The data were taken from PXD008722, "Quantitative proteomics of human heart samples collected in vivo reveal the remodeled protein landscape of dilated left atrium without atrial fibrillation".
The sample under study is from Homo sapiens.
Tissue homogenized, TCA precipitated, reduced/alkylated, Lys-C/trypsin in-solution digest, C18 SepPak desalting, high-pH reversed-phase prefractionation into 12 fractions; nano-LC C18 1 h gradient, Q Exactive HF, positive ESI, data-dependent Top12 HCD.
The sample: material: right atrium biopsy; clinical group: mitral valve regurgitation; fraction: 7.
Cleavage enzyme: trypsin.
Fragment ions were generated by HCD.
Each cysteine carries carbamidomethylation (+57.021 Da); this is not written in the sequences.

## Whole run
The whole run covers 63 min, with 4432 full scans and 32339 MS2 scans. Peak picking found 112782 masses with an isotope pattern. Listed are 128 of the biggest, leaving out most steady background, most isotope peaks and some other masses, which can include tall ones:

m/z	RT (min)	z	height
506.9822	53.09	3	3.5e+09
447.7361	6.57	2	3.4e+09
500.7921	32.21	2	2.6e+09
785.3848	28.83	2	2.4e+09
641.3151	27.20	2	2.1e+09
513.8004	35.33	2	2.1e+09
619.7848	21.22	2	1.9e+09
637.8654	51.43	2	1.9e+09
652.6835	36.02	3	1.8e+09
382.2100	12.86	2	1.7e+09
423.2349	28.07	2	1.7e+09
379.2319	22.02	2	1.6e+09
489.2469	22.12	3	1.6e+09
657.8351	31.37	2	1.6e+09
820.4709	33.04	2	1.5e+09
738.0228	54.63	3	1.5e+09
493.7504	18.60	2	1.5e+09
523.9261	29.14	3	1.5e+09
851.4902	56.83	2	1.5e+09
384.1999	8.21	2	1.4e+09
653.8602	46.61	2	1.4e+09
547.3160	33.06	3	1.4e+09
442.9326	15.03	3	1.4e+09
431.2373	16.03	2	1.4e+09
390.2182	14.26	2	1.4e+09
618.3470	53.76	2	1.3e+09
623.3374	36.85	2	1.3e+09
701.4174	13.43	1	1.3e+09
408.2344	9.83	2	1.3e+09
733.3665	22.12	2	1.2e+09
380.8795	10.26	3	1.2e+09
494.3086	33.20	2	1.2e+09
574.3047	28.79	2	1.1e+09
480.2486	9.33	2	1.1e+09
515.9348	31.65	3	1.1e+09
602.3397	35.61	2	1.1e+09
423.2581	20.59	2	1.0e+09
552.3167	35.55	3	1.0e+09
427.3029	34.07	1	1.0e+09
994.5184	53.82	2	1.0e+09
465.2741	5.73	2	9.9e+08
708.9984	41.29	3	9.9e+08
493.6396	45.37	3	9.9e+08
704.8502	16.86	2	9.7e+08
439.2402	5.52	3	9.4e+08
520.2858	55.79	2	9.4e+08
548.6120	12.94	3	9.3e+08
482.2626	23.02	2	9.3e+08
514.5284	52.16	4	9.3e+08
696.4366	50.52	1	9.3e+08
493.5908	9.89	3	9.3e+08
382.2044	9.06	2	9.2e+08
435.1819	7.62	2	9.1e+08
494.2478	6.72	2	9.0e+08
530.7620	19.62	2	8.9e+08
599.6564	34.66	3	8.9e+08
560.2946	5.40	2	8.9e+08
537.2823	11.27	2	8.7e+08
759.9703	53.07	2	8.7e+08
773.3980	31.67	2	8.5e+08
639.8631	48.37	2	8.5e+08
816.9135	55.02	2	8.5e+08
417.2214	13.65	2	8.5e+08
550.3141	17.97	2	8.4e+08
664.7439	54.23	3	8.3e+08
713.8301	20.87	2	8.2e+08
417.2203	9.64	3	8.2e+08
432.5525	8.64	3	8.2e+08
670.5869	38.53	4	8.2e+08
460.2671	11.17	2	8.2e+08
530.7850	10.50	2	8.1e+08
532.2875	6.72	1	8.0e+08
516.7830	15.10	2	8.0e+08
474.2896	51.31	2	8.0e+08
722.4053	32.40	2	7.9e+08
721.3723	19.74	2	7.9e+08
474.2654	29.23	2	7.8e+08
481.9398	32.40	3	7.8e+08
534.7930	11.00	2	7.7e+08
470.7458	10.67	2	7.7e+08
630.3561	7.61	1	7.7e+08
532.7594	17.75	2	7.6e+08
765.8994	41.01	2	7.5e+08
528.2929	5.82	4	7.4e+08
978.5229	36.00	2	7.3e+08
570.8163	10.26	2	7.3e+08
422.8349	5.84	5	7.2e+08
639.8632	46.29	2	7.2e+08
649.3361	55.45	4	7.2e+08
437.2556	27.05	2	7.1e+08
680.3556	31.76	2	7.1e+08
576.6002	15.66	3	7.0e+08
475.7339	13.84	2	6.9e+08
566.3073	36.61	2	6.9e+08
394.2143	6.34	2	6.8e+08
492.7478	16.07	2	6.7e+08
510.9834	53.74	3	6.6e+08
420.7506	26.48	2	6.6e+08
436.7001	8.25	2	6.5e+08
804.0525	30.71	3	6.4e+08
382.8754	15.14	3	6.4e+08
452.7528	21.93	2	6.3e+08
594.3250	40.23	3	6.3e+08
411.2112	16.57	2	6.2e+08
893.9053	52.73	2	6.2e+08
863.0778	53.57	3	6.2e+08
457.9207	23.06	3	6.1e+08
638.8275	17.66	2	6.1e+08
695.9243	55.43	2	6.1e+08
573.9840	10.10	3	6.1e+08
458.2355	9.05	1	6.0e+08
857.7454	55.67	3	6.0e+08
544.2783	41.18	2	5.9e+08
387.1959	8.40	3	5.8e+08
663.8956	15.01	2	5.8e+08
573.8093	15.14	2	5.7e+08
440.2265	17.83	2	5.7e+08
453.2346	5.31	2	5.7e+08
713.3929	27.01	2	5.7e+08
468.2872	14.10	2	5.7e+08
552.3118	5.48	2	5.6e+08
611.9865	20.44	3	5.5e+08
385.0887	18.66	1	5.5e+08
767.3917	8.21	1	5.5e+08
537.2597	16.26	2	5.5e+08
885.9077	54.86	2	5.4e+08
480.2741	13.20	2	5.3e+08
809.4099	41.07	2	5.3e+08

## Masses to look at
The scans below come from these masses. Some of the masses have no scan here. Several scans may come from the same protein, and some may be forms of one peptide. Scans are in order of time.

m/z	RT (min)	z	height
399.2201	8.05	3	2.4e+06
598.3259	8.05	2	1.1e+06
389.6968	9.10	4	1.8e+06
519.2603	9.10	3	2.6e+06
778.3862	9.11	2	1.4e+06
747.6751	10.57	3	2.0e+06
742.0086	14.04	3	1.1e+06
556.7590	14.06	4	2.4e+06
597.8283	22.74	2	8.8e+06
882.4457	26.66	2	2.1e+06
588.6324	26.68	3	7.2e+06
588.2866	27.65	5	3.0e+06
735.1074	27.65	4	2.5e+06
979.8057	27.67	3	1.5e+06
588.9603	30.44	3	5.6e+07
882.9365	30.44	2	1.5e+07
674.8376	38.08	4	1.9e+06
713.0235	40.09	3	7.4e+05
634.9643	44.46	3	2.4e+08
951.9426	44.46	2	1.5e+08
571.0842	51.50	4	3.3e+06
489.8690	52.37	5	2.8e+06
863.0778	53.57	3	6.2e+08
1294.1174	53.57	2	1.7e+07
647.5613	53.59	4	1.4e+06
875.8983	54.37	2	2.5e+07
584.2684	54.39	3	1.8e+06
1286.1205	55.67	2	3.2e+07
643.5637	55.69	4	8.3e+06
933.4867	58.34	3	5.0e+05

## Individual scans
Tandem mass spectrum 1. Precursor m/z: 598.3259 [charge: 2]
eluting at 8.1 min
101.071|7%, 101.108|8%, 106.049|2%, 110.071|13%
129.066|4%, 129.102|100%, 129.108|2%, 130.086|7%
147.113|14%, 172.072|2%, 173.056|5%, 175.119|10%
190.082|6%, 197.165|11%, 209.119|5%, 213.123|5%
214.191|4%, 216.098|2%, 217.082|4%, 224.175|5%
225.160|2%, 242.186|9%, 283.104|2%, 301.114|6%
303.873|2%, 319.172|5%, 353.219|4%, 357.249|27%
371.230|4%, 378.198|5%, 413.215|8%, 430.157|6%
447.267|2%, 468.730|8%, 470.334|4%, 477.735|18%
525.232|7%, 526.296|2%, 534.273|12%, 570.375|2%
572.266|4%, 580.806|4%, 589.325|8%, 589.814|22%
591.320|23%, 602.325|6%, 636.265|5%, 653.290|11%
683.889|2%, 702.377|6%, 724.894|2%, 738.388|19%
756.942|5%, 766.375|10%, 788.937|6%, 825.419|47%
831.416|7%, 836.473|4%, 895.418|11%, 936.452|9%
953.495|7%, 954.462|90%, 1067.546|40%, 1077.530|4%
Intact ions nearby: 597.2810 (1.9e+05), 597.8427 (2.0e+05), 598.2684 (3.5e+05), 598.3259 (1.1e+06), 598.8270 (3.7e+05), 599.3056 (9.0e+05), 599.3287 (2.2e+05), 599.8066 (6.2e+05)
First choice: KIESFGSKSGR - secure, 99%
Protein: Peptidyl-prolyl cis-trans isomerase F, mitochondrial (PPIF, P30405)
Peak annotations:
101.071|7% none, 101.108|8% a1+, 106.049|2% none, 110.071|13% none
129.066|4% none, 129.102|100% none, 129.108|2% none, 130.086|7% none
147.113|14% none, 172.072|2% none, 173.056|5% none, 175.119|10% y1+
190.082|6% none, 197.165|11% none, 209.119|5% none, 213.123|5% none
214.191|4% a2+, 216.098|2% none, 217.082|4% int. ES, 224.175|5% b2-H2O+
225.160|2% b2-NH3+, 242.186|9% b2+, 283.104|2% none, 301.114|6% none
303.873|2% none, 319.172|5% y3+, 353.219|4% b3-H2O+, 357.249|27% none
371.230|4% b3+, 378.198|5% none, 413.215|8% y8++, 430.157|6% none
447.267|2% y4+, 468.730|8% y9-H2O++, 470.334|4% none, 477.735|18% y9++
525.232|7% none, 526.296|2% none, 534.273|12% y10++, 570.375|2% none
572.266|4% none, 580.806|4% none, 589.325|8% p-H2O++, 589.814|22% p-NH3++
591.320|23% y6+, 602.325|6% none, 636.265|5% none, 653.290|11% none
683.889|2% none, 702.377|6% none, 724.894|2% none, 738.388|19% y7+
756.942|5% none, 766.375|10% none, 788.937|6% none, 825.419|47% y8+
831.416|7% none, 836.473|4% none, 895.418|11% none, 936.452|9% y9-H2O+
953.495|7% none, 954.462|90% y9+, 1067.546|40% y10+, 1077.530|4% none

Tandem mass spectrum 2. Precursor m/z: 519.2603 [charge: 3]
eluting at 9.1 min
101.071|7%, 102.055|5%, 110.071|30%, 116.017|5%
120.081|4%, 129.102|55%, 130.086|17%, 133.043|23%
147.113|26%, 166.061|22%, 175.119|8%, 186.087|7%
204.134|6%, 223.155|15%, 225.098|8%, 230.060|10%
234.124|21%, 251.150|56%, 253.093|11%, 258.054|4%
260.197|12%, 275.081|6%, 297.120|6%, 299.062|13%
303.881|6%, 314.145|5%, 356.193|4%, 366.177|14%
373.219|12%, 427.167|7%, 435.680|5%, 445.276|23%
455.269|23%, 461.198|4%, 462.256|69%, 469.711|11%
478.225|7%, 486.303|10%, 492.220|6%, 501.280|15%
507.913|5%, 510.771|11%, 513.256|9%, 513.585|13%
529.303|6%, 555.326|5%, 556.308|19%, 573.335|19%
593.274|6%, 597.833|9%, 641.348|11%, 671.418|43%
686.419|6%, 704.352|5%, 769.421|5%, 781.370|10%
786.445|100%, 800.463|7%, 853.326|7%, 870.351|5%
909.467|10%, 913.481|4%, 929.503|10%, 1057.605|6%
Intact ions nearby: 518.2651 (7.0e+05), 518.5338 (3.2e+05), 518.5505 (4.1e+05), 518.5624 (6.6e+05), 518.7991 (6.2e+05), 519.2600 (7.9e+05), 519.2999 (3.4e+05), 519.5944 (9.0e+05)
First choice: CNSHKENIQGQLK - secure, 99%
Protein: FYVE and coiled-coil domain-containing protein 1 (FYCO1, Q9BQS8)
Peak annotations:
101.071|7% immonium Q, 102.055|5% immonium E, 110.071|30% immonium H, 116.017|5% none
120.081|4% none, 129.102|55% y1-H2O+, 130.086|17% y1-NH3+, 133.043|23% a1+
147.113|26% y1+, 166.061|22% none, 175.119|8% none, 186.087|7% none
204.134|6% none, 223.155|15% none, 225.098|8% none, 230.060|10% none
234.124|21% none, 251.150|56% none, 253.093|11% none, 258.054|4% b2-NH3+
260.197|12% y2+, 275.081|6% b2+, 297.120|6% none, 299.062|13% none
303.881|6% none, 314.145|5% int. QGQ, 356.193|4% int. NIQ, 366.177|14% none
373.219|12% none, 427.167|7% b7-NH3++, 435.680|5% b7++, 445.276|23% y4+
455.269|23% none, 461.198|4% none, 462.256|69% none, 469.711|11% none
478.225|7% none, 486.303|10% none, 492.220|6% b8++, 501.280|15% none
507.913|5% none, 510.771|11% none, 513.256|9% p-H2O+++, 513.585|13% p-NH3+++
529.303|6% y9++, 555.326|5% none, 556.308|19% y5-NH3+, 573.335|19% y5+
593.274|6% none, 597.833|9% y10++, 641.348|11% y11++, 671.418|43% none
686.419|6% y6+, 704.352|5% none, 769.421|5% none, 781.370|10% none
786.445|100% none, 800.463|7% y7+, 853.326|7% b7-NH3+, 870.351|5% b7+
909.467|10% none, 913.481|4% none, 929.503|10% y8+, 1057.605|6% y9+

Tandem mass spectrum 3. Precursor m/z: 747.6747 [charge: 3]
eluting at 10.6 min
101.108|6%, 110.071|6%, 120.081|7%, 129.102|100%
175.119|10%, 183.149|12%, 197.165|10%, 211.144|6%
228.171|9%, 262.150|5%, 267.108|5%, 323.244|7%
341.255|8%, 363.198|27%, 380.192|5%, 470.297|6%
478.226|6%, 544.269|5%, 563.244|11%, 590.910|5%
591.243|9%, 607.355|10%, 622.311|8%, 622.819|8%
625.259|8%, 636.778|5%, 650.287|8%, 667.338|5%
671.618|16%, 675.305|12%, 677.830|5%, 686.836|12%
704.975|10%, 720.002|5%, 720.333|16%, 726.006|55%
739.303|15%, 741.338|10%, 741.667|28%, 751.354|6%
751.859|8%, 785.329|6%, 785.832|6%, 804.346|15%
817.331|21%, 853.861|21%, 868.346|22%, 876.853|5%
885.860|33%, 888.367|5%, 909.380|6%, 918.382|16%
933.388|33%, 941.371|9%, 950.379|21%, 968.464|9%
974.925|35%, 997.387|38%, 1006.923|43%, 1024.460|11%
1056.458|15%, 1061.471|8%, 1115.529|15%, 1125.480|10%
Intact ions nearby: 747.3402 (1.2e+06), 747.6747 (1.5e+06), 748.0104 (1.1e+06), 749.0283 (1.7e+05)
First choice: KVIEHCSNFKEENM[Oxidation]DTSR via the M+1 peak - secure, 99%
Protein: Protein zer-1 homolog (ZER1, Q7Z7L7)
Peak annotations:
101.108|6% a1+, 110.071|6% immonium H, 120.081|7% immonium F, 129.102|100% none
175.119|10% y1+, 183.149|12% none, 197.165|10% none, 211.144|6% b2-NH3+
228.171|9% b2+, 262.150|5% y2+, 267.108|5% int. EH, 323.244|7% b3-H2O+
341.255|8% b3+, 363.198|27% y3+, 380.192|5% int. IEH, 470.297|6% b4+
478.226|6% y4+, 544.269|5% none, 563.244|11% y9++, 590.910|5% none
591.243|9% none, 607.355|10% b5+, 622.311|8% b10++, 622.819|8% none
625.259|8% y5+, 636.778|5% y10++, 650.287|8% none, 667.338|5% none
671.618|16% y16+++, 675.305|12% y6-CH4SO+, 677.830|5% b11-H2O++, 686.836|12% b11++
704.975|10% none, 720.002|5% none, 720.333|16% none, 726.006|55% p-CH4SO+++
739.303|15% y6+, 741.338|10% p-H2O+++, 741.667|28% p-NH3+++, 751.354|6% b12++
751.859|8% b12++ isotope, 785.329|6% y13-CH4SO++, 785.832|6% y13-CH4SO++ isotope, 804.346|15% y7-CH4SO+
817.331|21% y13++, 853.861|21% y14-CH4SO++, 868.346|22% y7+, 876.853|5% y14-H2O++
885.860|33% y14++, 888.367|5% none, 909.380|6% none, 918.382|16% y15-CH4SO++
933.388|33% y8-CH4SO+, 941.371|9% y15-H2O++, 950.379|21% y15++, 968.464|9% b8+
974.925|35% y16-CH4SO++, 997.387|38% y8+, 1006.923|43% y16++, 1024.460|11% y17-CH4SO++
1056.458|15% y17++, 1061.471|8% none, 1115.529|15% b9+, 1125.480|10% y9+

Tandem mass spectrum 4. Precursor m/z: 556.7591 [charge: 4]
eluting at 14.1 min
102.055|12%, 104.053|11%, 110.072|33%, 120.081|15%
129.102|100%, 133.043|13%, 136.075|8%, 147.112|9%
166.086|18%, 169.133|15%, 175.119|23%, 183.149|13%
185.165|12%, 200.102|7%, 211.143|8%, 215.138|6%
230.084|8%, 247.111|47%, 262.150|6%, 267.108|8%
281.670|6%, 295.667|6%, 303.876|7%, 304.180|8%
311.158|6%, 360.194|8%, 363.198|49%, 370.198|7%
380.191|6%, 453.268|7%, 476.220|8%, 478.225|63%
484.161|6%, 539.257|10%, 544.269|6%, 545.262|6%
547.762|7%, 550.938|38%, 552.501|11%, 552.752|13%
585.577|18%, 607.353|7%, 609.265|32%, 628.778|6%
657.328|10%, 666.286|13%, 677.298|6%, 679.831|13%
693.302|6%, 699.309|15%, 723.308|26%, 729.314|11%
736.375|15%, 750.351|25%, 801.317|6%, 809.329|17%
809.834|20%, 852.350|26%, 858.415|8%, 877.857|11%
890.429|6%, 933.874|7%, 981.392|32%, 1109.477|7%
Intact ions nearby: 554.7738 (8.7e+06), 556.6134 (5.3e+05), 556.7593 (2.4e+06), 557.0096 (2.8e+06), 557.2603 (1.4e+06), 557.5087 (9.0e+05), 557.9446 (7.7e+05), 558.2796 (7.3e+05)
First choice: KVIEHCSNFKEENMDTSR - secure, 99%
Protein: Protein zer-1 homolog (ZER1, Q7Z7L7)
Peak annotations:
102.055|12% immonium E, 104.053|11% immonium M, 110.072|33% immonium H, 120.081|15% immonium F
129.102|100% none, 133.043|13% immonium C(cam), 136.075|8% none, 147.112|9% none
166.086|18% none, 169.133|15% none, 175.119|23% y1+, 183.149|13% none
185.165|12% none, 200.102|7% none, 211.143|8% b2-NH3+, 215.138|6% none
230.084|8% none, 247.111|47% none, 262.150|6% y2+, 267.108|8% int. EH
281.670|6% none, 295.667|6% b5-NH3++, 303.876|7% none, 304.180|8% b5++
311.158|6% none, 360.194|8% none, 363.198|49% y3+, 370.198|7% none
380.191|6% int. IEH, 453.268|7% b4-NH3+, 476.220|8% b8-NH3++, 478.225|63% y4+
484.161|6% none, 539.257|10% b13+++, 544.269|6% none, 545.262|6% none
547.762|7% none, 550.938|38% none, 552.501|11% p-NH3++++, 552.752|13% p-NH3++++ isotope
585.577|18% y14+++, 607.353|7% b5+, 609.265|32% y5+, 628.778|6% y10++
657.328|10% none, 666.286|13% y16+++, 677.298|6% none, 679.831|13% none
693.302|6% none, 699.309|15% y17+++, 723.308|26% y6+, 729.314|11% y12++
736.375|15% none, 750.351|25% b6-NH3+, 801.317|6% none, 809.329|17% y13++
809.834|20% y13++ isotope, 852.350|26% y7+, 858.415|8% none, 877.857|11% y14++
890.429|6% none, 933.874|7% y15-NH3++, 981.392|32% y8+, 1109.477|7% y9+

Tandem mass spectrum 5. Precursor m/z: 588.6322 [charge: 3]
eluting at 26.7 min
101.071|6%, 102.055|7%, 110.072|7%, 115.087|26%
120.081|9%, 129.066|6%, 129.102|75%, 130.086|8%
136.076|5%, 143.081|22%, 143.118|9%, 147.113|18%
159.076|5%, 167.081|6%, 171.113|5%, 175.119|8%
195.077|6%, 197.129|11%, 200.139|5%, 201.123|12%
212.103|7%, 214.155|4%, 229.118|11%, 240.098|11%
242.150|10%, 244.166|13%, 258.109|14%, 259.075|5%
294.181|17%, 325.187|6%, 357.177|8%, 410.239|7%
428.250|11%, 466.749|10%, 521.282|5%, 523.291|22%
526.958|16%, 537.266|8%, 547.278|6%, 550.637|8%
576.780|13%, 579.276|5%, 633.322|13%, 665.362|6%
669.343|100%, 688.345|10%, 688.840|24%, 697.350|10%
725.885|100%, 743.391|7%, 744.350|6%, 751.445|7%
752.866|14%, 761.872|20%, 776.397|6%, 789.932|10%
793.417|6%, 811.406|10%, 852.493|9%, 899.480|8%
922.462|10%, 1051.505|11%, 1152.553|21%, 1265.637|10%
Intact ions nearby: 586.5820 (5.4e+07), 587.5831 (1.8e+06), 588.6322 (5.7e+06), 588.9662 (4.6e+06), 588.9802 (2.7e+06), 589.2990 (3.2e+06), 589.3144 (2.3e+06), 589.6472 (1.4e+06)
First choice: AAVEQLTEEQKNEFK - secure, 99%
Protein: Troponin C, slow skeletal and cardiac muscles (TNNC1, P63316)
Peak annotations:
101.071|6% immonium Q, 102.055|7% immonium E, 110.072|7% none, 115.087|26% a2+
120.081|9% immonium F, 129.066|6% none, 129.102|75% y1-H2O+, 130.086|8% y1-NH3+
136.076|5% none, 143.081|22% b2+, 143.118|9% none, 147.113|18% y1+
159.076|5% none, 167.081|6% none, 171.113|5% none, 175.119|8% none
195.077|6% none, 197.129|11% none, 200.139|5% none, 201.123|12% none
212.103|7% none, 214.155|4% a3+, 229.118|11% none, 240.098|11% none
242.150|10% b3+, 244.166|13% none, 258.109|14% none, 259.075|5% none
294.181|17% y2+, 325.187|6% none, 357.177|8% int. VEQ, 410.239|7% none
428.250|11% none, 466.749|10% none, 521.282|5% none, 523.291|22% none
526.958|16% none, 537.266|8% y4+, 547.278|6% none, 550.637|8% none
576.780|13% y9++, 579.276|5% none, 633.322|13% y10++, 665.362|6% y5+
669.343|100% none, 688.345|10% y11-H2O++, 688.840|24% y11-NH3++, 697.350|10% y11++
725.885|100% none, 743.391|7% none, 744.350|6% none, 751.445|7% none
752.866|14% y12-H2O++, 761.872|20% y12++, 776.397|6% y6-NH3+, 789.932|10% none
793.417|6% y6+, 811.406|10% y13++, 852.493|9% none, 899.480|8% none
922.462|10% y7+, 1051.505|11% y8+, 1152.553|21% y9+, 1265.637|10% y10+

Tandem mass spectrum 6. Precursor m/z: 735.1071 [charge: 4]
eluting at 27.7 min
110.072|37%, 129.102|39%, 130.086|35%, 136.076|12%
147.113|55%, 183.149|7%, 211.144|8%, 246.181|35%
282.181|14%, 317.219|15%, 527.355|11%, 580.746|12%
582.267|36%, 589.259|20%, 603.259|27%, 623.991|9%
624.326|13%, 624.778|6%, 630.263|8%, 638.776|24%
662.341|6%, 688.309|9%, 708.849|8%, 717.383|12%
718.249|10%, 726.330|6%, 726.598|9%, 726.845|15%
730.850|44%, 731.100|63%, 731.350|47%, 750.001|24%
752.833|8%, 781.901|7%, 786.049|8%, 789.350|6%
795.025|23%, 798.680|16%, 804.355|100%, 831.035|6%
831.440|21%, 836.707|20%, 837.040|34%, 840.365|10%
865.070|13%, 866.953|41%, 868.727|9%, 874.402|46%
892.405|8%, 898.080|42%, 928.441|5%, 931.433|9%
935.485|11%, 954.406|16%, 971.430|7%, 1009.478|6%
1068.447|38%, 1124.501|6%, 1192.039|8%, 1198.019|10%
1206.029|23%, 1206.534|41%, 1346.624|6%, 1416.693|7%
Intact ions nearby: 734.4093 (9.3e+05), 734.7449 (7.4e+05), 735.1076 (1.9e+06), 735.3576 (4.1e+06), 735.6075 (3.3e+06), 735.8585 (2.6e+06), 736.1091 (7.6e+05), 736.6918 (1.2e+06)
First choice: RYFDGSGGNNHAVEHYRETGYPLAVK - secure, 99%
Protein: Ubiquitin carboxyl-terminal hydrolase 5 (USP5, P45974)
Peak annotations:
110.072|37% immonium H, 129.102|39% y1-H2O+, 130.086|35% y1-NH3+, 136.076|12% immonium Y
147.113|55% y1+, 183.149|7% int. PL-CO, 211.144|8% int. PL, 246.181|35% y2+
282.181|14% int. PLA, 317.219|15% y3+, 527.355|11% y5+, 580.746|12% none
582.267|36% b4+, 589.259|20% none, 603.259|27% b11++, 623.991|9% y16+++
624.326|13% y16+++ isotope, 624.778|6% none, 630.263|8% b12-NH3++, 638.776|24% b12++
662.341|6% none, 688.309|9% b13++, 708.849|8% none, 717.383|12% y12++
718.249|10% none, 726.330|6% none, 726.598|9% none, 726.845|15% none
730.850|44% p-NH3++++, 731.100|63% p-NH3++++ isotope, 731.350|47% p-NH3++++ 2nd isotope, 750.001|24% b20+++
752.833|8% b14++, 781.901|7% y13++, 786.049|8% y22+++, 789.350|6% none
795.025|23% none, 798.680|16% none, 804.355|100% b21+++, 831.035|6% none
831.440|21% y14++, 836.707|20% b22+++, 837.040|34% b22+++ isotope, 840.365|10% b8+
865.070|13% none, 866.953|41% y15++, 868.727|9% none, 874.402|46% b23+++
892.405|8% none, 898.080|42% b24+++, 928.441|5% none, 931.433|9% none
935.485|11% y16++, 954.406|16% b9+, 971.430|7% none, 1009.478|6% none
1068.447|38% b10+, 1124.501|6% b20++, 1192.039|8% none, 1198.019|10% none
1206.029|23% b21++, 1206.534|41% b21++ isotope, 1346.624|6% b24++, 1416.693|7% none

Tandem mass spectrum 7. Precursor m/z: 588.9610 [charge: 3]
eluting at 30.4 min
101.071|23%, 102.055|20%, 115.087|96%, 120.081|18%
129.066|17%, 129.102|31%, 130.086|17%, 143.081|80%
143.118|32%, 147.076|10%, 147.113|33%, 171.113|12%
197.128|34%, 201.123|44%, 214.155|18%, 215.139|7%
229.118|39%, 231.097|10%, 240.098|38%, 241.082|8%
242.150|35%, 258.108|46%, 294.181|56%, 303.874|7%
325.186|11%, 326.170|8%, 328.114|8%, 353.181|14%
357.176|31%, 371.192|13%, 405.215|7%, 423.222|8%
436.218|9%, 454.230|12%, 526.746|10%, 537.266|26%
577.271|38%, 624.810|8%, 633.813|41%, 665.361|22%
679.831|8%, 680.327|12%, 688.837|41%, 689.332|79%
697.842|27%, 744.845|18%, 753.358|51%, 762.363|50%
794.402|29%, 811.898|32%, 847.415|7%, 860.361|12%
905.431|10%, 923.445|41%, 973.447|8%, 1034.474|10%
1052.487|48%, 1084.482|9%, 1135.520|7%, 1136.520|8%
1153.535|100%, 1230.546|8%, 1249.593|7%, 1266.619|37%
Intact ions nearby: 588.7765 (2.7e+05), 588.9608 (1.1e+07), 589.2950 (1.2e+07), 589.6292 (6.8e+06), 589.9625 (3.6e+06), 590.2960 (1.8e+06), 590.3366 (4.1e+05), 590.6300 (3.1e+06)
Relative to scan 5, the neutral mass is about 0.99 Da heavier. Recurring here: scan 5's b2+, b3+, y1+, y2+, y4+ and y5+. Moved by the same mass, divided by the ion's charge: that scan's y6+ to 794.402, y7+ to 923.445, y8+ to 1052.487, y9+ to 1153.535, y9++ to 577.271.
First choice: AAVEQLTEEQ[Deamidated]KNEFK - secure, 99%
Protein: Troponin C, slow skeletal and cardiac muscles (TNNC1, P63316)
Peak annotations:
101.071|23% immonium Q, 102.055|20% immonium E, 115.087|96% a2+, 120.081|18% immonium F
129.066|17% none, 129.102|31% y1-H2O+, 130.086|17% y1-NH3+, 143.081|80% b2+
143.118|32% int. AV-CO, 147.076|10% none, 147.113|33% y1+, 171.113|12% int. AV
197.128|34% int. LT-H2O, 201.123|44% int. VE-CO, 214.155|18% a3+, 215.139|7% int. LT
229.118|39% int. VE, 231.097|10% int. TE, 240.098|38% int. EQ-H2O, 241.082|8% none
242.150|35% b3+, 258.108|46% int. EQ, 294.181|56% y2+, 303.874|7% none
325.186|11% none, 326.170|8% none, 328.114|8% none, 353.181|14% b4-H2O+
357.176|31% int. VEQ, 371.192|13% b4+, 405.215|7% y3-H2O+, 423.222|8% y3+
436.218|9% none, 454.230|12% none, 526.746|10% y8++, 537.266|26% y4+
577.271|38% y9++, 624.810|8% y10-H2O++, 633.813|41% y10++, 665.361|22% y5+
679.831|8% none, 680.327|12% none, 688.837|41% y11-H2O++, 689.332|79% y11-NH3++
697.842|27% y11++, 744.845|18% none, 753.358|51% y12-H2O++, 762.363|50% y12++
794.402|29% y6+, 811.898|32% y13++, 847.415|7% y14++, 860.361|12% none
905.431|10% y7-H2O+, 923.445|41% y7+, 973.447|8% none, 1034.474|10% y8-H2O+
1052.487|48% y8+, 1084.482|9% none, 1135.520|7% y9-H2O+, 1136.520|8% y9-H2O+ isotope
1153.535|100% y9+, 1230.546|8% none, 1249.593|7% y10-NH3+, 1266.619|37% y10+

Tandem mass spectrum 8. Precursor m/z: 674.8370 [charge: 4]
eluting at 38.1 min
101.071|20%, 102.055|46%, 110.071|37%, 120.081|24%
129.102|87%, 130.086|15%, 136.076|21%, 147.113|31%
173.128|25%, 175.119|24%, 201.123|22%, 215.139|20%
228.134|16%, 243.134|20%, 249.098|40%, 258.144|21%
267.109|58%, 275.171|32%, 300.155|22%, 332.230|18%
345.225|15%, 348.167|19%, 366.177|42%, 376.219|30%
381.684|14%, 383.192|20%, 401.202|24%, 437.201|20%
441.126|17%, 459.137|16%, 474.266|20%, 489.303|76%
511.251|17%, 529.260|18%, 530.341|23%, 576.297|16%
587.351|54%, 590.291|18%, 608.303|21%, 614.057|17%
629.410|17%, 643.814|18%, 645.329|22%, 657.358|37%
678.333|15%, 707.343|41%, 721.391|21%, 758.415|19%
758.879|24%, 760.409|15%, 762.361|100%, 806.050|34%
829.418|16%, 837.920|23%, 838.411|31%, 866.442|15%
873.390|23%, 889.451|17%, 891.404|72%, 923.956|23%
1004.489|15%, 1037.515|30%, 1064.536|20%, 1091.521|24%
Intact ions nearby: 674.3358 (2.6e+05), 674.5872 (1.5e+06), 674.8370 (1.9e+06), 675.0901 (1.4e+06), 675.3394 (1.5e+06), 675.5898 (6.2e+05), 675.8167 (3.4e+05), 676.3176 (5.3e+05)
First choice: EHVLELEN[Deamidated]SKGPSLASLEGEEDKGK - secure, 98%
Protein: A-kinase anchor protein 1, mitochondrial (AKAP1, Q92667)
Peak annotations:
101.071|20% none, 102.055|46% a1+, 110.071|37% immonium H, 120.081|24% none
129.102|87% y1-H2O+, 130.086|15% y1-NH3+, 136.076|21% none, 147.113|31% y1+
173.128|25% int. SL-CO, 175.119|24% none, 201.123|22% int. SL, 215.139|20% int. LE-CO
228.134|16% none, 243.134|20% int. LE, 249.098|40% b2-H2O+, 258.144|21% none
267.109|58% b2+, 275.171|32% none, 300.155|22% int. LEG, 332.230|18% y3+
345.225|15% none, 348.167|19% b3-H2O+, 366.177|42% b3+, 376.219|30% none
381.684|14% y7++, 383.192|20% none, 401.202|24% int. ASLE, 437.201|20% y8-H2O++
441.126|17% none, 459.137|16% none, 474.266|20% none, 489.303|76% none
511.251|17% none, 529.260|18% none, 530.341|23% none, 576.297|16% y5+
587.351|54% none, 590.291|18% b5-H2O+, 608.303|21% b5+, 614.057|17% none
629.410|17% none, 643.814|18% none, 645.329|22% none, 657.358|37% none
678.333|15% none, 707.343|41% none, 721.391|21% b6+, 758.415|19% none
758.879|24% y15++, 760.409|15% none, 762.361|100% y7+, 806.050|34% none
829.418|16% none, 837.920|23% b16-H2O++, 838.411|31% b16-NH3++, 866.442|15% y17++
873.390|23% y8-H2O+, 889.451|17% none, 891.404|72% y8+, 923.956|23% y18++
1004.489|15% y9+, 1037.515|30% none, 1064.536|20% none, 1091.521|24% y10+

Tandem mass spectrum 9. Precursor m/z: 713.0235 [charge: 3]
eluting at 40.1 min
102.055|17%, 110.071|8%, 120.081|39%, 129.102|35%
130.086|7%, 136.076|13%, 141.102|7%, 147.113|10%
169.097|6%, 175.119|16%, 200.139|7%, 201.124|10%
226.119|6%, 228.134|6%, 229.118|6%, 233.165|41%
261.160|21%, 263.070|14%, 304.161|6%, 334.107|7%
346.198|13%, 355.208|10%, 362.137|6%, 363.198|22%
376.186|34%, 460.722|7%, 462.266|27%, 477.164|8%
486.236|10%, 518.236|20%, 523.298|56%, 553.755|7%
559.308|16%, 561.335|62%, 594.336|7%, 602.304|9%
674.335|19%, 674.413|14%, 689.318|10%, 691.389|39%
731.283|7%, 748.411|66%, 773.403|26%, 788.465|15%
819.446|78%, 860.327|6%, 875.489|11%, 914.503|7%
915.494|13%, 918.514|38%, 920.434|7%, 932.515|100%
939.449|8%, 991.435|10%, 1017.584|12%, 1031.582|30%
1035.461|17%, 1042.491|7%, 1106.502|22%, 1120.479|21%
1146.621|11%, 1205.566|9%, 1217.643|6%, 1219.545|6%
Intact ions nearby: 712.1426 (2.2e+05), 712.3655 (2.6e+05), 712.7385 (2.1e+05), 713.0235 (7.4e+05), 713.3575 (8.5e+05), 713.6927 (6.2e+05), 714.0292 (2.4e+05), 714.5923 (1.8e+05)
First choice: IFDLGSDNEEVVAGPAPAHAK - secure, 99%
Protein: F-box/WD repeat-containing protein 5 (FBXW5, Q969U6)
Peak annotations:
102.055|17% immonium E, 110.071|8% immonium H, 120.081|39% immonium F, 129.102|35% y1-H2O+
130.086|7% y1-NH3+, 136.076|13% none, 141.102|7% int. PA-CO, 147.113|10% y1+
169.097|6% int. PA, 175.119|16% none, 200.139|7% y2-H2O+, 201.124|10% y2-NH3+
226.119|6% int. AGP, 228.134|6% int. VAG, 229.118|6% int. DL, 233.165|41% a2+
261.160|21% b2+, 263.070|14% none, 304.161|6% none, 334.107|7% none
346.198|13% y7++, 355.208|10% y3+, 362.137|6% none, 363.198|22% none
376.186|34% b3+, 460.722|7% none, 462.266|27% none, 477.164|8% none
486.236|10% none, 518.236|20% none, 523.298|56% y5+, 553.755|7% none
559.308|16% none, 561.335|62% none, 594.336|7% y6+, 602.304|9% none
674.335|19% none, 674.413|14% none, 689.318|10% none, 691.389|39% y7+
731.283|7% none, 748.411|66% y8+, 773.403|26% none, 788.465|15% none
819.446|78% y9+, 860.327|6% none, 875.489|11% none, 914.503|7% none
915.494|13% none, 918.514|38% y10+, 920.434|7% none, 932.515|100% none
939.449|8% none, 991.435|10% b9+, 1017.584|12% y11+, 1031.582|30% none
1035.461|17% none, 1042.491|7% none, 1106.502|22% none, 1120.479|21% b10+
1146.621|11% y12+, 1205.566|9% none, 1217.643|6% none, 1219.545|6% b11+

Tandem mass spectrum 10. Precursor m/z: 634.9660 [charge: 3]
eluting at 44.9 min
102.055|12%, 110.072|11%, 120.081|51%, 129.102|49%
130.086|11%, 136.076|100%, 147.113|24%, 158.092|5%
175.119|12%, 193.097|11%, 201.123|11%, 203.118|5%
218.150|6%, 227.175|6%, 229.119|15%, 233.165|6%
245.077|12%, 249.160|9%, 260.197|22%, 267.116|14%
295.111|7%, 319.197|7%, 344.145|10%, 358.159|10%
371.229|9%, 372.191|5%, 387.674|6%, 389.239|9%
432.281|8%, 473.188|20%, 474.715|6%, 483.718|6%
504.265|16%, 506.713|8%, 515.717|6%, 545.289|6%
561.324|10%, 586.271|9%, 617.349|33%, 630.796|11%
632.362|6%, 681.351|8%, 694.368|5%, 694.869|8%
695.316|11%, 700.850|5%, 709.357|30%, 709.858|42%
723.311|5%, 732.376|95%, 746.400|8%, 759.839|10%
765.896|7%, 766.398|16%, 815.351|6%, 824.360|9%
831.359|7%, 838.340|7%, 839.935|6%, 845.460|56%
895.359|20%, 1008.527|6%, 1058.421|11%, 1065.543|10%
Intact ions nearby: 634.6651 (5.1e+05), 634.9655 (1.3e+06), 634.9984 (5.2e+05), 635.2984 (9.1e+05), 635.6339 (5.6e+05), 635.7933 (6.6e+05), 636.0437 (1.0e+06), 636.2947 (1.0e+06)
First choice: M[Oxidation]FDKNADGYIDLDELK - secure, 99%
Protein: Troponin C, slow skeletal and cardiac muscles (TNNC1, P63316)
Peak annotations:
102.055|12% immonium E, 110.072|11% none, 120.081|51% immonium F, 129.102|49% y1-H2O+
130.086|11% y1-NH3+, 136.076|100% immonium Y, 147.113|24% y1+, 158.092|5% none
175.119|12% none, 193.097|11% none, 201.123|11% int. ID-CO, 203.118|5% none
218.150|6% none, 227.175|6% none, 229.119|15% int. ID, 233.165|6% none
245.077|12% int. DE, 249.160|9% none, 260.197|22% y2+, 267.116|14% a2+
295.111|7% b2+, 319.197|7% none, 344.145|10% int. DLD, 358.159|10% int. LDE
371.229|9% y3-H2O+, 372.191|5% none, 387.674|6% none, 389.239|9% y3+
432.281|8% none, 473.188|20% int. DLDE, 474.715|6% none, 483.718|6% none
504.265|16% y4+, 506.713|8% none, 515.717|6% none, 545.289|6% none
561.324|10% none, 586.271|9% none, 617.349|33% y5+, 630.796|11% none
632.362|6% none, 681.351|8% none, 694.368|5% none, 694.869|8% none
695.316|11% a6+, 700.850|5% none, 709.357|30% none, 709.858|42% none
723.311|5% b6+, 732.376|95% y6+, 746.400|8% none, 759.839|10% none
765.896|7% none, 766.398|16% none, 815.351|6% none, 824.360|9% none
831.359|7% b8-CH4SO+, 838.340|7% b7+, 839.935|6% none, 845.460|56% y7+
895.359|20% b8+, 1008.527|6% y8+, 1058.421|11% b9+, 1065.543|10% y9+

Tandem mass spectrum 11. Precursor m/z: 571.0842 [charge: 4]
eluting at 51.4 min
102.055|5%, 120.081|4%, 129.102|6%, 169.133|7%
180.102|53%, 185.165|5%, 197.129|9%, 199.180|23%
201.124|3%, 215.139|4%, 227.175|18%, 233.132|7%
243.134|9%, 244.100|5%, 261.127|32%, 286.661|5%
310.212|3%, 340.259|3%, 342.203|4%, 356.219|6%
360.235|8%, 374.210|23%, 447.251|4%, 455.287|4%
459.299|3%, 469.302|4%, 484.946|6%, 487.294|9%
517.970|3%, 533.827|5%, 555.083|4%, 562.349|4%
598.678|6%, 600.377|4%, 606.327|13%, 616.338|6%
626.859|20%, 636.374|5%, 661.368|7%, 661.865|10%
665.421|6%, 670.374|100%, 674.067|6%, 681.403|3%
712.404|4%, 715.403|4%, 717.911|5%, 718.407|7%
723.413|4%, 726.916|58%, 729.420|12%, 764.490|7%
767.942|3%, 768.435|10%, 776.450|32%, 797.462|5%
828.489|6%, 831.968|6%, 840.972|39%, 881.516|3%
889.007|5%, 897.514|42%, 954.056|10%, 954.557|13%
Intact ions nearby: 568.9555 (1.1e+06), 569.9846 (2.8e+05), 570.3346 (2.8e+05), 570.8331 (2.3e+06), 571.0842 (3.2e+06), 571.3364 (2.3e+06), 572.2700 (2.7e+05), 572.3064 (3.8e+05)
First choice: LM[Oxidation]LLLEVISGERLPKPDRGK via the M+1 peak - secure, 99%
Protein: Alpha-actinin-2 (ACTN2, P35609)
Peak annotations:
102.055|5% immonium E, 120.081|4% none, 129.102|6% y1-H2O+, 169.133|7% none
180.102|53% none, 185.165|5% none, 197.129|9% b2-CH4SO+, 199.180|23% int. LL-CO
201.124|3% int. IS, 215.139|4% int. LE-CO, 227.175|18% int. LL, 233.132|7% a2+
243.134|9% int. LE, 244.100|5% none, 261.127|32% b2+, 286.661|5% y5++
310.212|3% b3-CH4SO+, 340.259|3% int. LLL, 342.203|4% int. LEV, 356.219|6% y9+++
360.235|8% y3+, 374.210|23% b3+, 447.251|4% y12+++, 455.287|4% int. LLEV
459.299|3% a4+, 469.302|4% int. LLLE, 484.946|6% y13+++, 487.294|9% b4+
517.970|3% y14+++, 533.827|5% y9++, 555.083|4% none, 562.349|4% none
598.678|6% y16+++, 600.377|4% b5+, 606.327|13% none, 616.338|6% none
626.859|20% y11++, 636.374|5% y17+++, 661.368|7% y12-H2O++, 661.865|10% y12-NH3++
665.421|6% b6-CH4SO+, 670.374|100% y12++, 674.067|6% y18+++, 681.403|3% none
712.404|4% none, 715.403|4% none, 717.911|5% y13-H2O++, 718.407|7% y13-NH3++
723.413|4% none, 726.916|58% y13++, 729.420|12% b6+, 764.490|7% b7-CH4SO+
767.942|3% y14-NH3++, 768.435|10% none, 776.450|32% y14++, 797.462|5% y7+
828.489|6% b7+, 831.968|6% y15-H2O++, 840.972|39% y15++, 881.516|3% none
889.007|5% y16-NH3++, 897.514|42% y16++, 954.056|10% y17++, 954.557|13% y17++ isotope

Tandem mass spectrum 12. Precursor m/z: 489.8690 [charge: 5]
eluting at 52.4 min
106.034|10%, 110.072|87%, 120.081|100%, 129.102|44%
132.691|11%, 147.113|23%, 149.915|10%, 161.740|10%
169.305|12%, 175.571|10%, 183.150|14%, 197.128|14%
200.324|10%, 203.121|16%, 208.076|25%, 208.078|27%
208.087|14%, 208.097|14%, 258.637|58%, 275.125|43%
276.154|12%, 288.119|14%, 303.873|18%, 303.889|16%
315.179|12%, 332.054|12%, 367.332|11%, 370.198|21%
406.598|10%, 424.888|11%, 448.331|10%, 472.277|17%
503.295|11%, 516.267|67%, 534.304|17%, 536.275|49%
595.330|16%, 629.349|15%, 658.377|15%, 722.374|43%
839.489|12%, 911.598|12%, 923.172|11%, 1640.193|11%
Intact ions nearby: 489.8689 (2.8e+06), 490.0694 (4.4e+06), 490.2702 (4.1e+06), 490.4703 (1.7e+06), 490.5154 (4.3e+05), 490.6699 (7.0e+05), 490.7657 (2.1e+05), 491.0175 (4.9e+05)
First choice: HHLQIPIHFPKDFLSVM[Oxidation]LEK - probable, 90%
Protein: Glutathione S-transferase kappa 1 (GSTK1, Q9Y2Q3)
Peak annotations:
106.034|10% none, 110.072|87% immonium H, 120.081|100% immonium F, 129.102|44% y1-H2O+
132.691|11% none, 147.113|23% y1+, 149.915|10% none, 161.740|10% none
169.305|12% none, 175.571|10% none, 183.150|14% none, 197.128|14% none
200.324|10% none, 203.121|16% none, 208.076|25% none, 208.078|27% none
208.087|14% none, 208.097|14% none, 258.637|58% b4++, 275.125|43% b2+
276.154|12% y2+, 288.119|14% none, 303.873|18% none, 303.889|16% none
315.179|12% b5++, 332.054|12% none, 367.332|11% none, 370.198|21% b3-H2O+
406.598|10% none, 424.888|11% none, 448.331|10% none, 472.277|17% y4-CH4SO+
503.295|11% none, 516.267|67% b4+, 534.304|17% none, 536.275|49% y4+
595.330|16% none, 629.349|15% b5+, 658.377|15% y6-CH4SO+, 722.374|43% y6+
839.489|12% b7+, 911.598|12% none, 923.172|11% none, 1640.193|11% none

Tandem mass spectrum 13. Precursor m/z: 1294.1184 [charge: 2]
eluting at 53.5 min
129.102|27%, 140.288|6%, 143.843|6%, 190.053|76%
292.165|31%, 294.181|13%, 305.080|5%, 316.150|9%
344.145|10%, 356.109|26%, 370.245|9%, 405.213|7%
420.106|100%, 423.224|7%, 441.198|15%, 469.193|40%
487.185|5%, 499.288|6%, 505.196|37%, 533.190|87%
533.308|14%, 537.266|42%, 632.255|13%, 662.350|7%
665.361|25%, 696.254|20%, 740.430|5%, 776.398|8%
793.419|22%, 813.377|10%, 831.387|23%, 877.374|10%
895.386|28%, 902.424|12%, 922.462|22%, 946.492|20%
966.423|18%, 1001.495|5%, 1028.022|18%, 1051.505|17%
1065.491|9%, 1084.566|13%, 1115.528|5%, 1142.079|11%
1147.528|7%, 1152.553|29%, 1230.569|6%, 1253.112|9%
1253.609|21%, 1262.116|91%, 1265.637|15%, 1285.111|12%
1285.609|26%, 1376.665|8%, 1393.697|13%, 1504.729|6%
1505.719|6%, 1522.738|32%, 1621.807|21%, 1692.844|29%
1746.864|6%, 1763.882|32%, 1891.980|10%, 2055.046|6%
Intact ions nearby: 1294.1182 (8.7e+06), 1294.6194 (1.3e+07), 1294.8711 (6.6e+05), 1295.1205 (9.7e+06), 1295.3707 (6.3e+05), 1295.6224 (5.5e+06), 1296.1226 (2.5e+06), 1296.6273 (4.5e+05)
Against scan 5, this peptide measures about 823.35 Da heavier. Recurring here: that scan's y2+, y4+, y5+, y6+, y7+, y8+, y9+ and y10+. Shifted by that mass: that scan's b2+ to 966.423 (b8+ here), b3+ to 1065.491 (b9+ here).
First choice: [Acetyl]-M[Oxidation]DDIYKAAVEQLTEEQKNEFK - secure, 99%
Protein: Troponin C, slow skeletal and cardiac muscles (TNNC1, P63316)
Peak annotations:
129.102|27% y1-H2O+, 140.288|6% none, 143.843|6% none, 190.053|76% b1+
292.165|31% int. YK, 294.181|13% y2+, 305.080|5% b2+, 316.150|9% none
344.145|10% int. DDI, 356.109|26% b3-CH4SO+, 370.245|9% int. KAAV, 405.213|7% y3-H2O+
420.106|100% b3+, 423.224|7% y3+, 441.198|15% none, 469.193|40% b4-CH4SO+
487.185|5% none, 499.288|6% none, 505.196|37% a4+, 533.190|87% b4+
533.308|14% none, 537.266|42% y4+, 632.255|13% b5-CH4SO+, 662.350|7% none
665.361|25% y5+, 696.254|20% b5+, 740.430|5% none, 776.398|8% y6-NH3+
793.419|22% y6+, 813.377|10% none, 831.387|23% b7-CH4SO+, 877.374|10% b7-H2O+
895.386|28% b7+, 902.424|12% b8-CH4SO+, 922.462|22% y7+, 946.492|20% y16++
966.423|18% b8+, 1001.495|5% b9-CH4SO+, 1028.022|18% y17++, 1051.505|17% y8+
1065.491|9% b9+, 1084.566|13% y18++, 1115.528|5% none, 1142.079|11% y19++
1147.528|7% b19++, 1152.553|29% y9+, 1230.569|6% none, 1253.112|9% none
1253.609|21% none, 1262.116|91% p-CH4SO++, 1265.637|15% y10+, 1285.111|12% p-H2O++
1285.609|26% p-NH3++, 1376.665|8% y11-NH3+, 1393.697|13% y11+, 1504.729|6% y12-H2O+
1505.719|6% y12-NH3+, 1522.738|32% y12+, 1621.807|21% y13+, 1692.844|29% y14+
1746.864|6% y15-NH3+, 1763.882|32% y15+, 1891.980|10% y16+, 2055.046|6% y17+

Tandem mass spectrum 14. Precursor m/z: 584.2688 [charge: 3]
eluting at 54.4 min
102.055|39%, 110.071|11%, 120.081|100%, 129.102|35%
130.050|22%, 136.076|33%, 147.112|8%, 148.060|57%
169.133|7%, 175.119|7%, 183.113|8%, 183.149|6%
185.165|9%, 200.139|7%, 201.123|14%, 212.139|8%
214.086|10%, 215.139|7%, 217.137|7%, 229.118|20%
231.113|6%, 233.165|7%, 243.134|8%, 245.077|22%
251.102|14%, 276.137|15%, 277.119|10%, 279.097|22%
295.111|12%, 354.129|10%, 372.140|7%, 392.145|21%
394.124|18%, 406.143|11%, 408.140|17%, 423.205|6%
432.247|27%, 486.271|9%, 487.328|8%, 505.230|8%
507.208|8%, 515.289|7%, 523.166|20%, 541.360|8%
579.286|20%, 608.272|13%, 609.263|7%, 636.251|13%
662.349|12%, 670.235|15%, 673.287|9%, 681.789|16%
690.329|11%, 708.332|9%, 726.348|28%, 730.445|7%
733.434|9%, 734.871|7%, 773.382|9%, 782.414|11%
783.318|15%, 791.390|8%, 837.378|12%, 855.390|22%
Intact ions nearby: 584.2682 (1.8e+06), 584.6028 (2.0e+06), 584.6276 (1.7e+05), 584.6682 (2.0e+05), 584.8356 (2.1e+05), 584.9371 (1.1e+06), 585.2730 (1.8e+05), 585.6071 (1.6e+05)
First choice: IDYDEFLEFM[Oxidation]KGVE - secure, 99%
Protein: Troponin C, slow skeletal and cardiac muscles (TNNC1, P63316)
Peak annotations:
102.055|39% immonium E, 110.071|11% none, 120.081|100% immonium F, 129.102|35% none
130.050|22% y1-H2O+, 136.076|33% immonium Y, 147.112|8% none, 148.060|57% y1+
169.133|7% none, 175.119|7% none, 183.113|8% none, 183.149|6% none
185.165|9% none, 200.139|7% none, 201.123|14% a2+, 212.139|8% none
214.086|10% none, 215.139|7% int. LE-CO, 217.137|7% none, 229.118|20% b2+
231.113|6% none, 233.165|7% none, 243.134|8% int. LE, 245.077|22% int. DE
251.102|14% int. DY-CO, 276.137|15% int. M[Oxidation]K, 277.119|10% int. EF, 279.097|22% int. DY
295.111|12% int. FM[Oxidation], 354.129|10% none, 372.140|7% none, 392.145|21% int. DEF
394.124|18% int. DYD, 406.143|11% none, 408.140|17% int. YDE, 423.205|6% int. FM[Oxidation]K
432.247|27% y4+, 486.271|9% none, 487.328|8% none, 505.230|8% int. DEFL
507.208|8% b4+, 515.289|7% none, 523.166|20% int. DYDE, 541.360|8% none
579.286|20% y5+, 608.272|13% none, 609.263|7% none, 636.251|13% b5+
662.349|12% y6-CH4SO+, 670.235|15% none, 673.287|9% none, 681.789|16% none
690.329|11% none, 708.332|9% y6-H2O+, 726.348|28% y6+, 730.445|7% none
733.434|9% none, 734.871|7% none, 773.382|9% none, 782.414|11% none
783.318|15% b6+, 791.390|8% y7-CH4SO+, 837.378|12% y7-H2O+, 855.390|22% y7+

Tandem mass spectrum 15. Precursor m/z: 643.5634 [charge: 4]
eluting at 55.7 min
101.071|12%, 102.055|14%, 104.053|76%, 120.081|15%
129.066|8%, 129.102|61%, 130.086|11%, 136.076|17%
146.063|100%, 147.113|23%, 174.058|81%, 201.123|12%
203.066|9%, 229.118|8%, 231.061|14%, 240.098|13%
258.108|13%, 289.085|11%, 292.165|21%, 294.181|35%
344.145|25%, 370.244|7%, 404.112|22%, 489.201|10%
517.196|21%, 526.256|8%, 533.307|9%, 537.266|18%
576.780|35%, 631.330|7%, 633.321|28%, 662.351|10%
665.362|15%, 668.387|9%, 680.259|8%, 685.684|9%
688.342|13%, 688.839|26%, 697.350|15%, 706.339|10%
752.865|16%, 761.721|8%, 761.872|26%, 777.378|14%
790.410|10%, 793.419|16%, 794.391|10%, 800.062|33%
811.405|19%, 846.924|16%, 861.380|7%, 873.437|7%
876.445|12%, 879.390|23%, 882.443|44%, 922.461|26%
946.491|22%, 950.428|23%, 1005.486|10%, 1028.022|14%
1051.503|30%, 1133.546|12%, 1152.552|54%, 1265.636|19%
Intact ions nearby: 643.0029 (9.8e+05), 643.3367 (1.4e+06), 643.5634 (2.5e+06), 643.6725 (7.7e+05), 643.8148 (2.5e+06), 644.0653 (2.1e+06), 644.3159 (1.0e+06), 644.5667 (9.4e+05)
Compared with scan 13, the neutral mass is about 16.00 Da lighter. The peaks in common include scan 13's y5+, y6+, y7+, y8+, y9+, y10+, y16++ and y17++. Shifted by that mass: scan 13's b1+ to 174.058, b2+ to 289.085, b3+ to 404.112, b4+ to 517.196, b5+ to 680.259.
First choice: [Acetyl]-MDDIYKAAVEQLTEEQKNEFK - secure, 99%
Protein: Troponin C, slow skeletal and cardiac muscles (TNNC1, P63316)
Peak annotations:
101.071|12% immonium Q, 102.055|14% immonium E, 104.053|76% immonium M, 120.081|15% immonium F
129.066|8% none, 129.102|61% y1-H2O+, 130.086|11% y1-NH3+, 136.076|17% immonium Y
146.063|100% a1+, 147.113|23% y1+, 174.058|81% b1+, 201.123|12% int. DI-CO
203.066|9% int. DD-CO, 229.118|8% int. DI, 231.061|14% int. DD, 240.098|13% int. EQ-H2O
258.108|13% int. EQ, 289.085|11% b2+, 292.165|21% int. YK, 294.181|35% y2+
344.145|25% int. DDI, 370.244|7% int. KAAV, 404.112|22% b3+, 489.201|10% a4+
517.196|21% b4+, 526.256|8% y8++, 533.307|9% none, 537.266|18% y4+
576.780|35% y9++, 631.330|7% y16+++, 633.321|28% y10++, 662.351|10% none
665.362|15% y5+, 668.387|9% none, 680.259|8% b5+, 685.684|9% y17+++
688.342|13% y11-H2O++, 688.839|26% y11-NH3++, 697.350|15% y11++, 706.339|10% none
752.865|16% y12-H2O++, 761.721|8% y19+++, 761.872|26% y12++, 777.378|14% none
790.410|10% none, 793.419|16% y6+, 794.391|10% none, 800.062|33% y20+++
811.405|19% y13++, 846.924|16% y14++, 861.380|7% b7-H2O+, 873.437|7% y15-H2O++
876.445|12% none, 879.390|23% b7+, 882.443|44% y15++, 922.461|26% y7+
946.491|22% y16++, 950.428|23% b8+, 1005.486|10% none, 1028.022|14% y17++
1051.503|30% y8+, 1133.546|12% none, 1152.552|54% y9+, 1265.636|19% y10+

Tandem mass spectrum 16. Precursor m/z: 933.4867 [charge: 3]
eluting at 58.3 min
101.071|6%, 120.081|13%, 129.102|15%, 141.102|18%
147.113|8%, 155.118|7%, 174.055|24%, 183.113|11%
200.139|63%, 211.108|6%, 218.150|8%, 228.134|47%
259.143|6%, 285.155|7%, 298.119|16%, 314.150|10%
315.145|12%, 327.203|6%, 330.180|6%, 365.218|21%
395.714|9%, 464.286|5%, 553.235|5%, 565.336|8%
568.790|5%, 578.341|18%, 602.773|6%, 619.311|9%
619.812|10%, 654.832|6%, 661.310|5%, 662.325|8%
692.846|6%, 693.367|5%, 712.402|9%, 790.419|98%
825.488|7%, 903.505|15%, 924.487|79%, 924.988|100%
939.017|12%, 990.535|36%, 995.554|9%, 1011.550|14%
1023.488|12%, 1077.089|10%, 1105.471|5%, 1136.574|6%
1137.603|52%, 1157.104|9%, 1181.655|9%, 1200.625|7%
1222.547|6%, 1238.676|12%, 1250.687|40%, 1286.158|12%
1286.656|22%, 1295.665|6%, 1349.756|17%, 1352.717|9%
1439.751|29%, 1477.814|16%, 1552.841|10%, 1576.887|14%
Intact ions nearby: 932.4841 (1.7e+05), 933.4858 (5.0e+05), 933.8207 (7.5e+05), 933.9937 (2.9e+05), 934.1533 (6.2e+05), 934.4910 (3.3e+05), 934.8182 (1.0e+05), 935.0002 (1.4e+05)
First choice: NLGNSCYLNSVVQVLFSIPDFQRK - secure, 99%
Protein: Ubiquitin carboxyl-terminal hydrolase 5 (USP5, P45974)
Peak annotations:
101.071|6% immonium Q, 120.081|13% immonium F, 129.102|15% y1-H2O+, 141.102|18% none
147.113|8% y1+, 155.118|7% none, 174.055|24% none, 183.113|11% none
200.139|63% a2+, 211.108|6% b2-NH3+, 218.150|8% none, 228.134|47% b2+
259.143|6% none, 285.155|7% b3+, 298.119|16% none, 314.150|10% none
315.145|12% none, 327.203|6% int. VVQ, 330.180|6% none, 365.218|21% none
395.714|9% y6++, 464.286|5% none, 553.235|5% none, 565.336|8% none
568.790|5% none, 578.341|18% y4+, 602.773|6% none, 619.311|9% none
619.812|10% none, 654.832|6% none, 661.310|5% none, 662.325|8% none
692.846|6% none, 693.367|5% y5+, 712.402|9% none, 790.419|98% y6+
825.488|7% none, 903.505|15% y7+, 924.487|79% none, 924.988|100% none
939.017|12% y16++, 990.535|36% y8+, 995.554|9% y17++, 1011.550|14% none
1023.488|12% none, 1077.089|10% y18++, 1105.471|5% b10-H2O+, 1136.574|6% none
1137.603|52% y9+, 1157.104|9% y19++, 1181.655|9% none, 1200.625|7% y20++
1222.547|6% b11+, 1238.676|12% none, 1250.687|40% y10+, 1286.158|12% y22++
1286.656|22% y22++ isotope, 1295.665|6% none, 1349.756|17% y11+, 1352.717|9% none
1439.751|29% none, 1477.814|16% y12+, 1552.841|10% none, 1576.887|14% y13+

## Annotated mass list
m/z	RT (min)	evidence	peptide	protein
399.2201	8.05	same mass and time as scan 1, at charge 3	KIESFGSKSGR	PPIF
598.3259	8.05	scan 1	KIESFGSKSGR	PPIF
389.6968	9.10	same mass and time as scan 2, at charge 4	CNSHKENIQGQLK	FYCO1
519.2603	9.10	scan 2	CNSHKENIQGQLK	FYCO1
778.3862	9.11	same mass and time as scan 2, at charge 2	CNSHKENIQGQLK	FYCO1
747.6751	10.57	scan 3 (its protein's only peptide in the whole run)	KVIEHCSNFKEENM[Oxidation]DTSR via the M+1 peak	ZER1 (rests on one peptide)
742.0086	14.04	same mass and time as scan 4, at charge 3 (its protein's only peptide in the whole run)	KVIEHCSNFKEENMDTSR	ZER1 (rests on one peptide)
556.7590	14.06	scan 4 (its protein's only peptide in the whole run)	KVIEHCSNFKEENMDTSR	ZER1 (rests on one peptide)
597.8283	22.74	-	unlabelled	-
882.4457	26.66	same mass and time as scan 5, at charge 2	AAVEQLTEEQKNEFK	TNNC1
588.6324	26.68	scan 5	AAVEQLTEEQKNEFK	TNNC1
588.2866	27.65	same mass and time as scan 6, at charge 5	RYFDGSGGNNHAVEHYRETGYPLAVK	USP5
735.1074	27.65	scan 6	RYFDGSGGNNHAVEHYRETGYPLAVK	USP5
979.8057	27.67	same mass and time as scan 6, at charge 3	RYFDGSGGNNHAVEHYRETGYPLAVK	USP5
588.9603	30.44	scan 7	AAVEQLTEEQ[Deamidated]KNEFK	TNNC1
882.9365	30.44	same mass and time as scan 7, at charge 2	AAVEQLTEEQ[Deamidated]KNEFK	TNNC1
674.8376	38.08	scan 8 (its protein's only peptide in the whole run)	EHVLELEN[Deamidated]SKGPSLASLEGEEDKGK	AKAP1 (rests on one peptide)
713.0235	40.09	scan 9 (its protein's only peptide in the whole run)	IFDLGSDNEEVVAGPAPAHAK	FBXW5 (rests on one peptide)
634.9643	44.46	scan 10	M[Oxidation]FDKNADGYIDLDELK	TNNC1
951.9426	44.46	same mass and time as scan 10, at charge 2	M[Oxidation]FDKNADGYIDLDELK	TNNC1
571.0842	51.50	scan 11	LM[Oxidation]LLLEVISGERLPKPDRGK via the M+1 peak	ACTN2
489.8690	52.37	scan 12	HHLQIPIHFPKDFLSVM[Oxidation]LEK	GSTK1
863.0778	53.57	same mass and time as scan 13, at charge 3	[Acetyl]-M[Oxidation]DDIYKAAVEQLTEEQKNEFK	TNNC1
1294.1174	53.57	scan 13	[Acetyl]-M[Oxidation]DDIYKAAVEQLTEEQKNEFK	TNNC1
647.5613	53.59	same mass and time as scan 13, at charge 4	[Acetyl]-M[Oxidation]DDIYKAAVEQLTEEQKNEFK	TNNC1
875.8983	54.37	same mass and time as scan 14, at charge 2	IDYDEFLEFM[Oxidation]KGVE	TNNC1
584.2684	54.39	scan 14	IDYDEFLEFM[Oxidation]KGVE	TNNC1
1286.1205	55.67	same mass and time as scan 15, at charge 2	[Acetyl]-MDDIYKAAVEQLTEEQKNEFK	TNNC1
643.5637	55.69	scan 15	[Acetyl]-MDDIYKAAVEQLTEEQKNEFK	TNNC1
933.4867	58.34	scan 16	NLGNSCYLNSVVQVLFSIPDFQRK	USP5

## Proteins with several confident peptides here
- Scans 5, 7, 10, 13, 14 and 15: 4 peptides of Troponin C, slow skeletal and cardiac muscles (TNNC1, P63316). These scans cover residues 1-21, 103-118 and 148-161 of its 161 residues.
- Scans 6 and 16: 2 peptides of Ubiquitin carboxyl-terminal hydrolase 5 (USP5, P45974). These scans cover residues 222-247 and 330-353 of its 858 residues.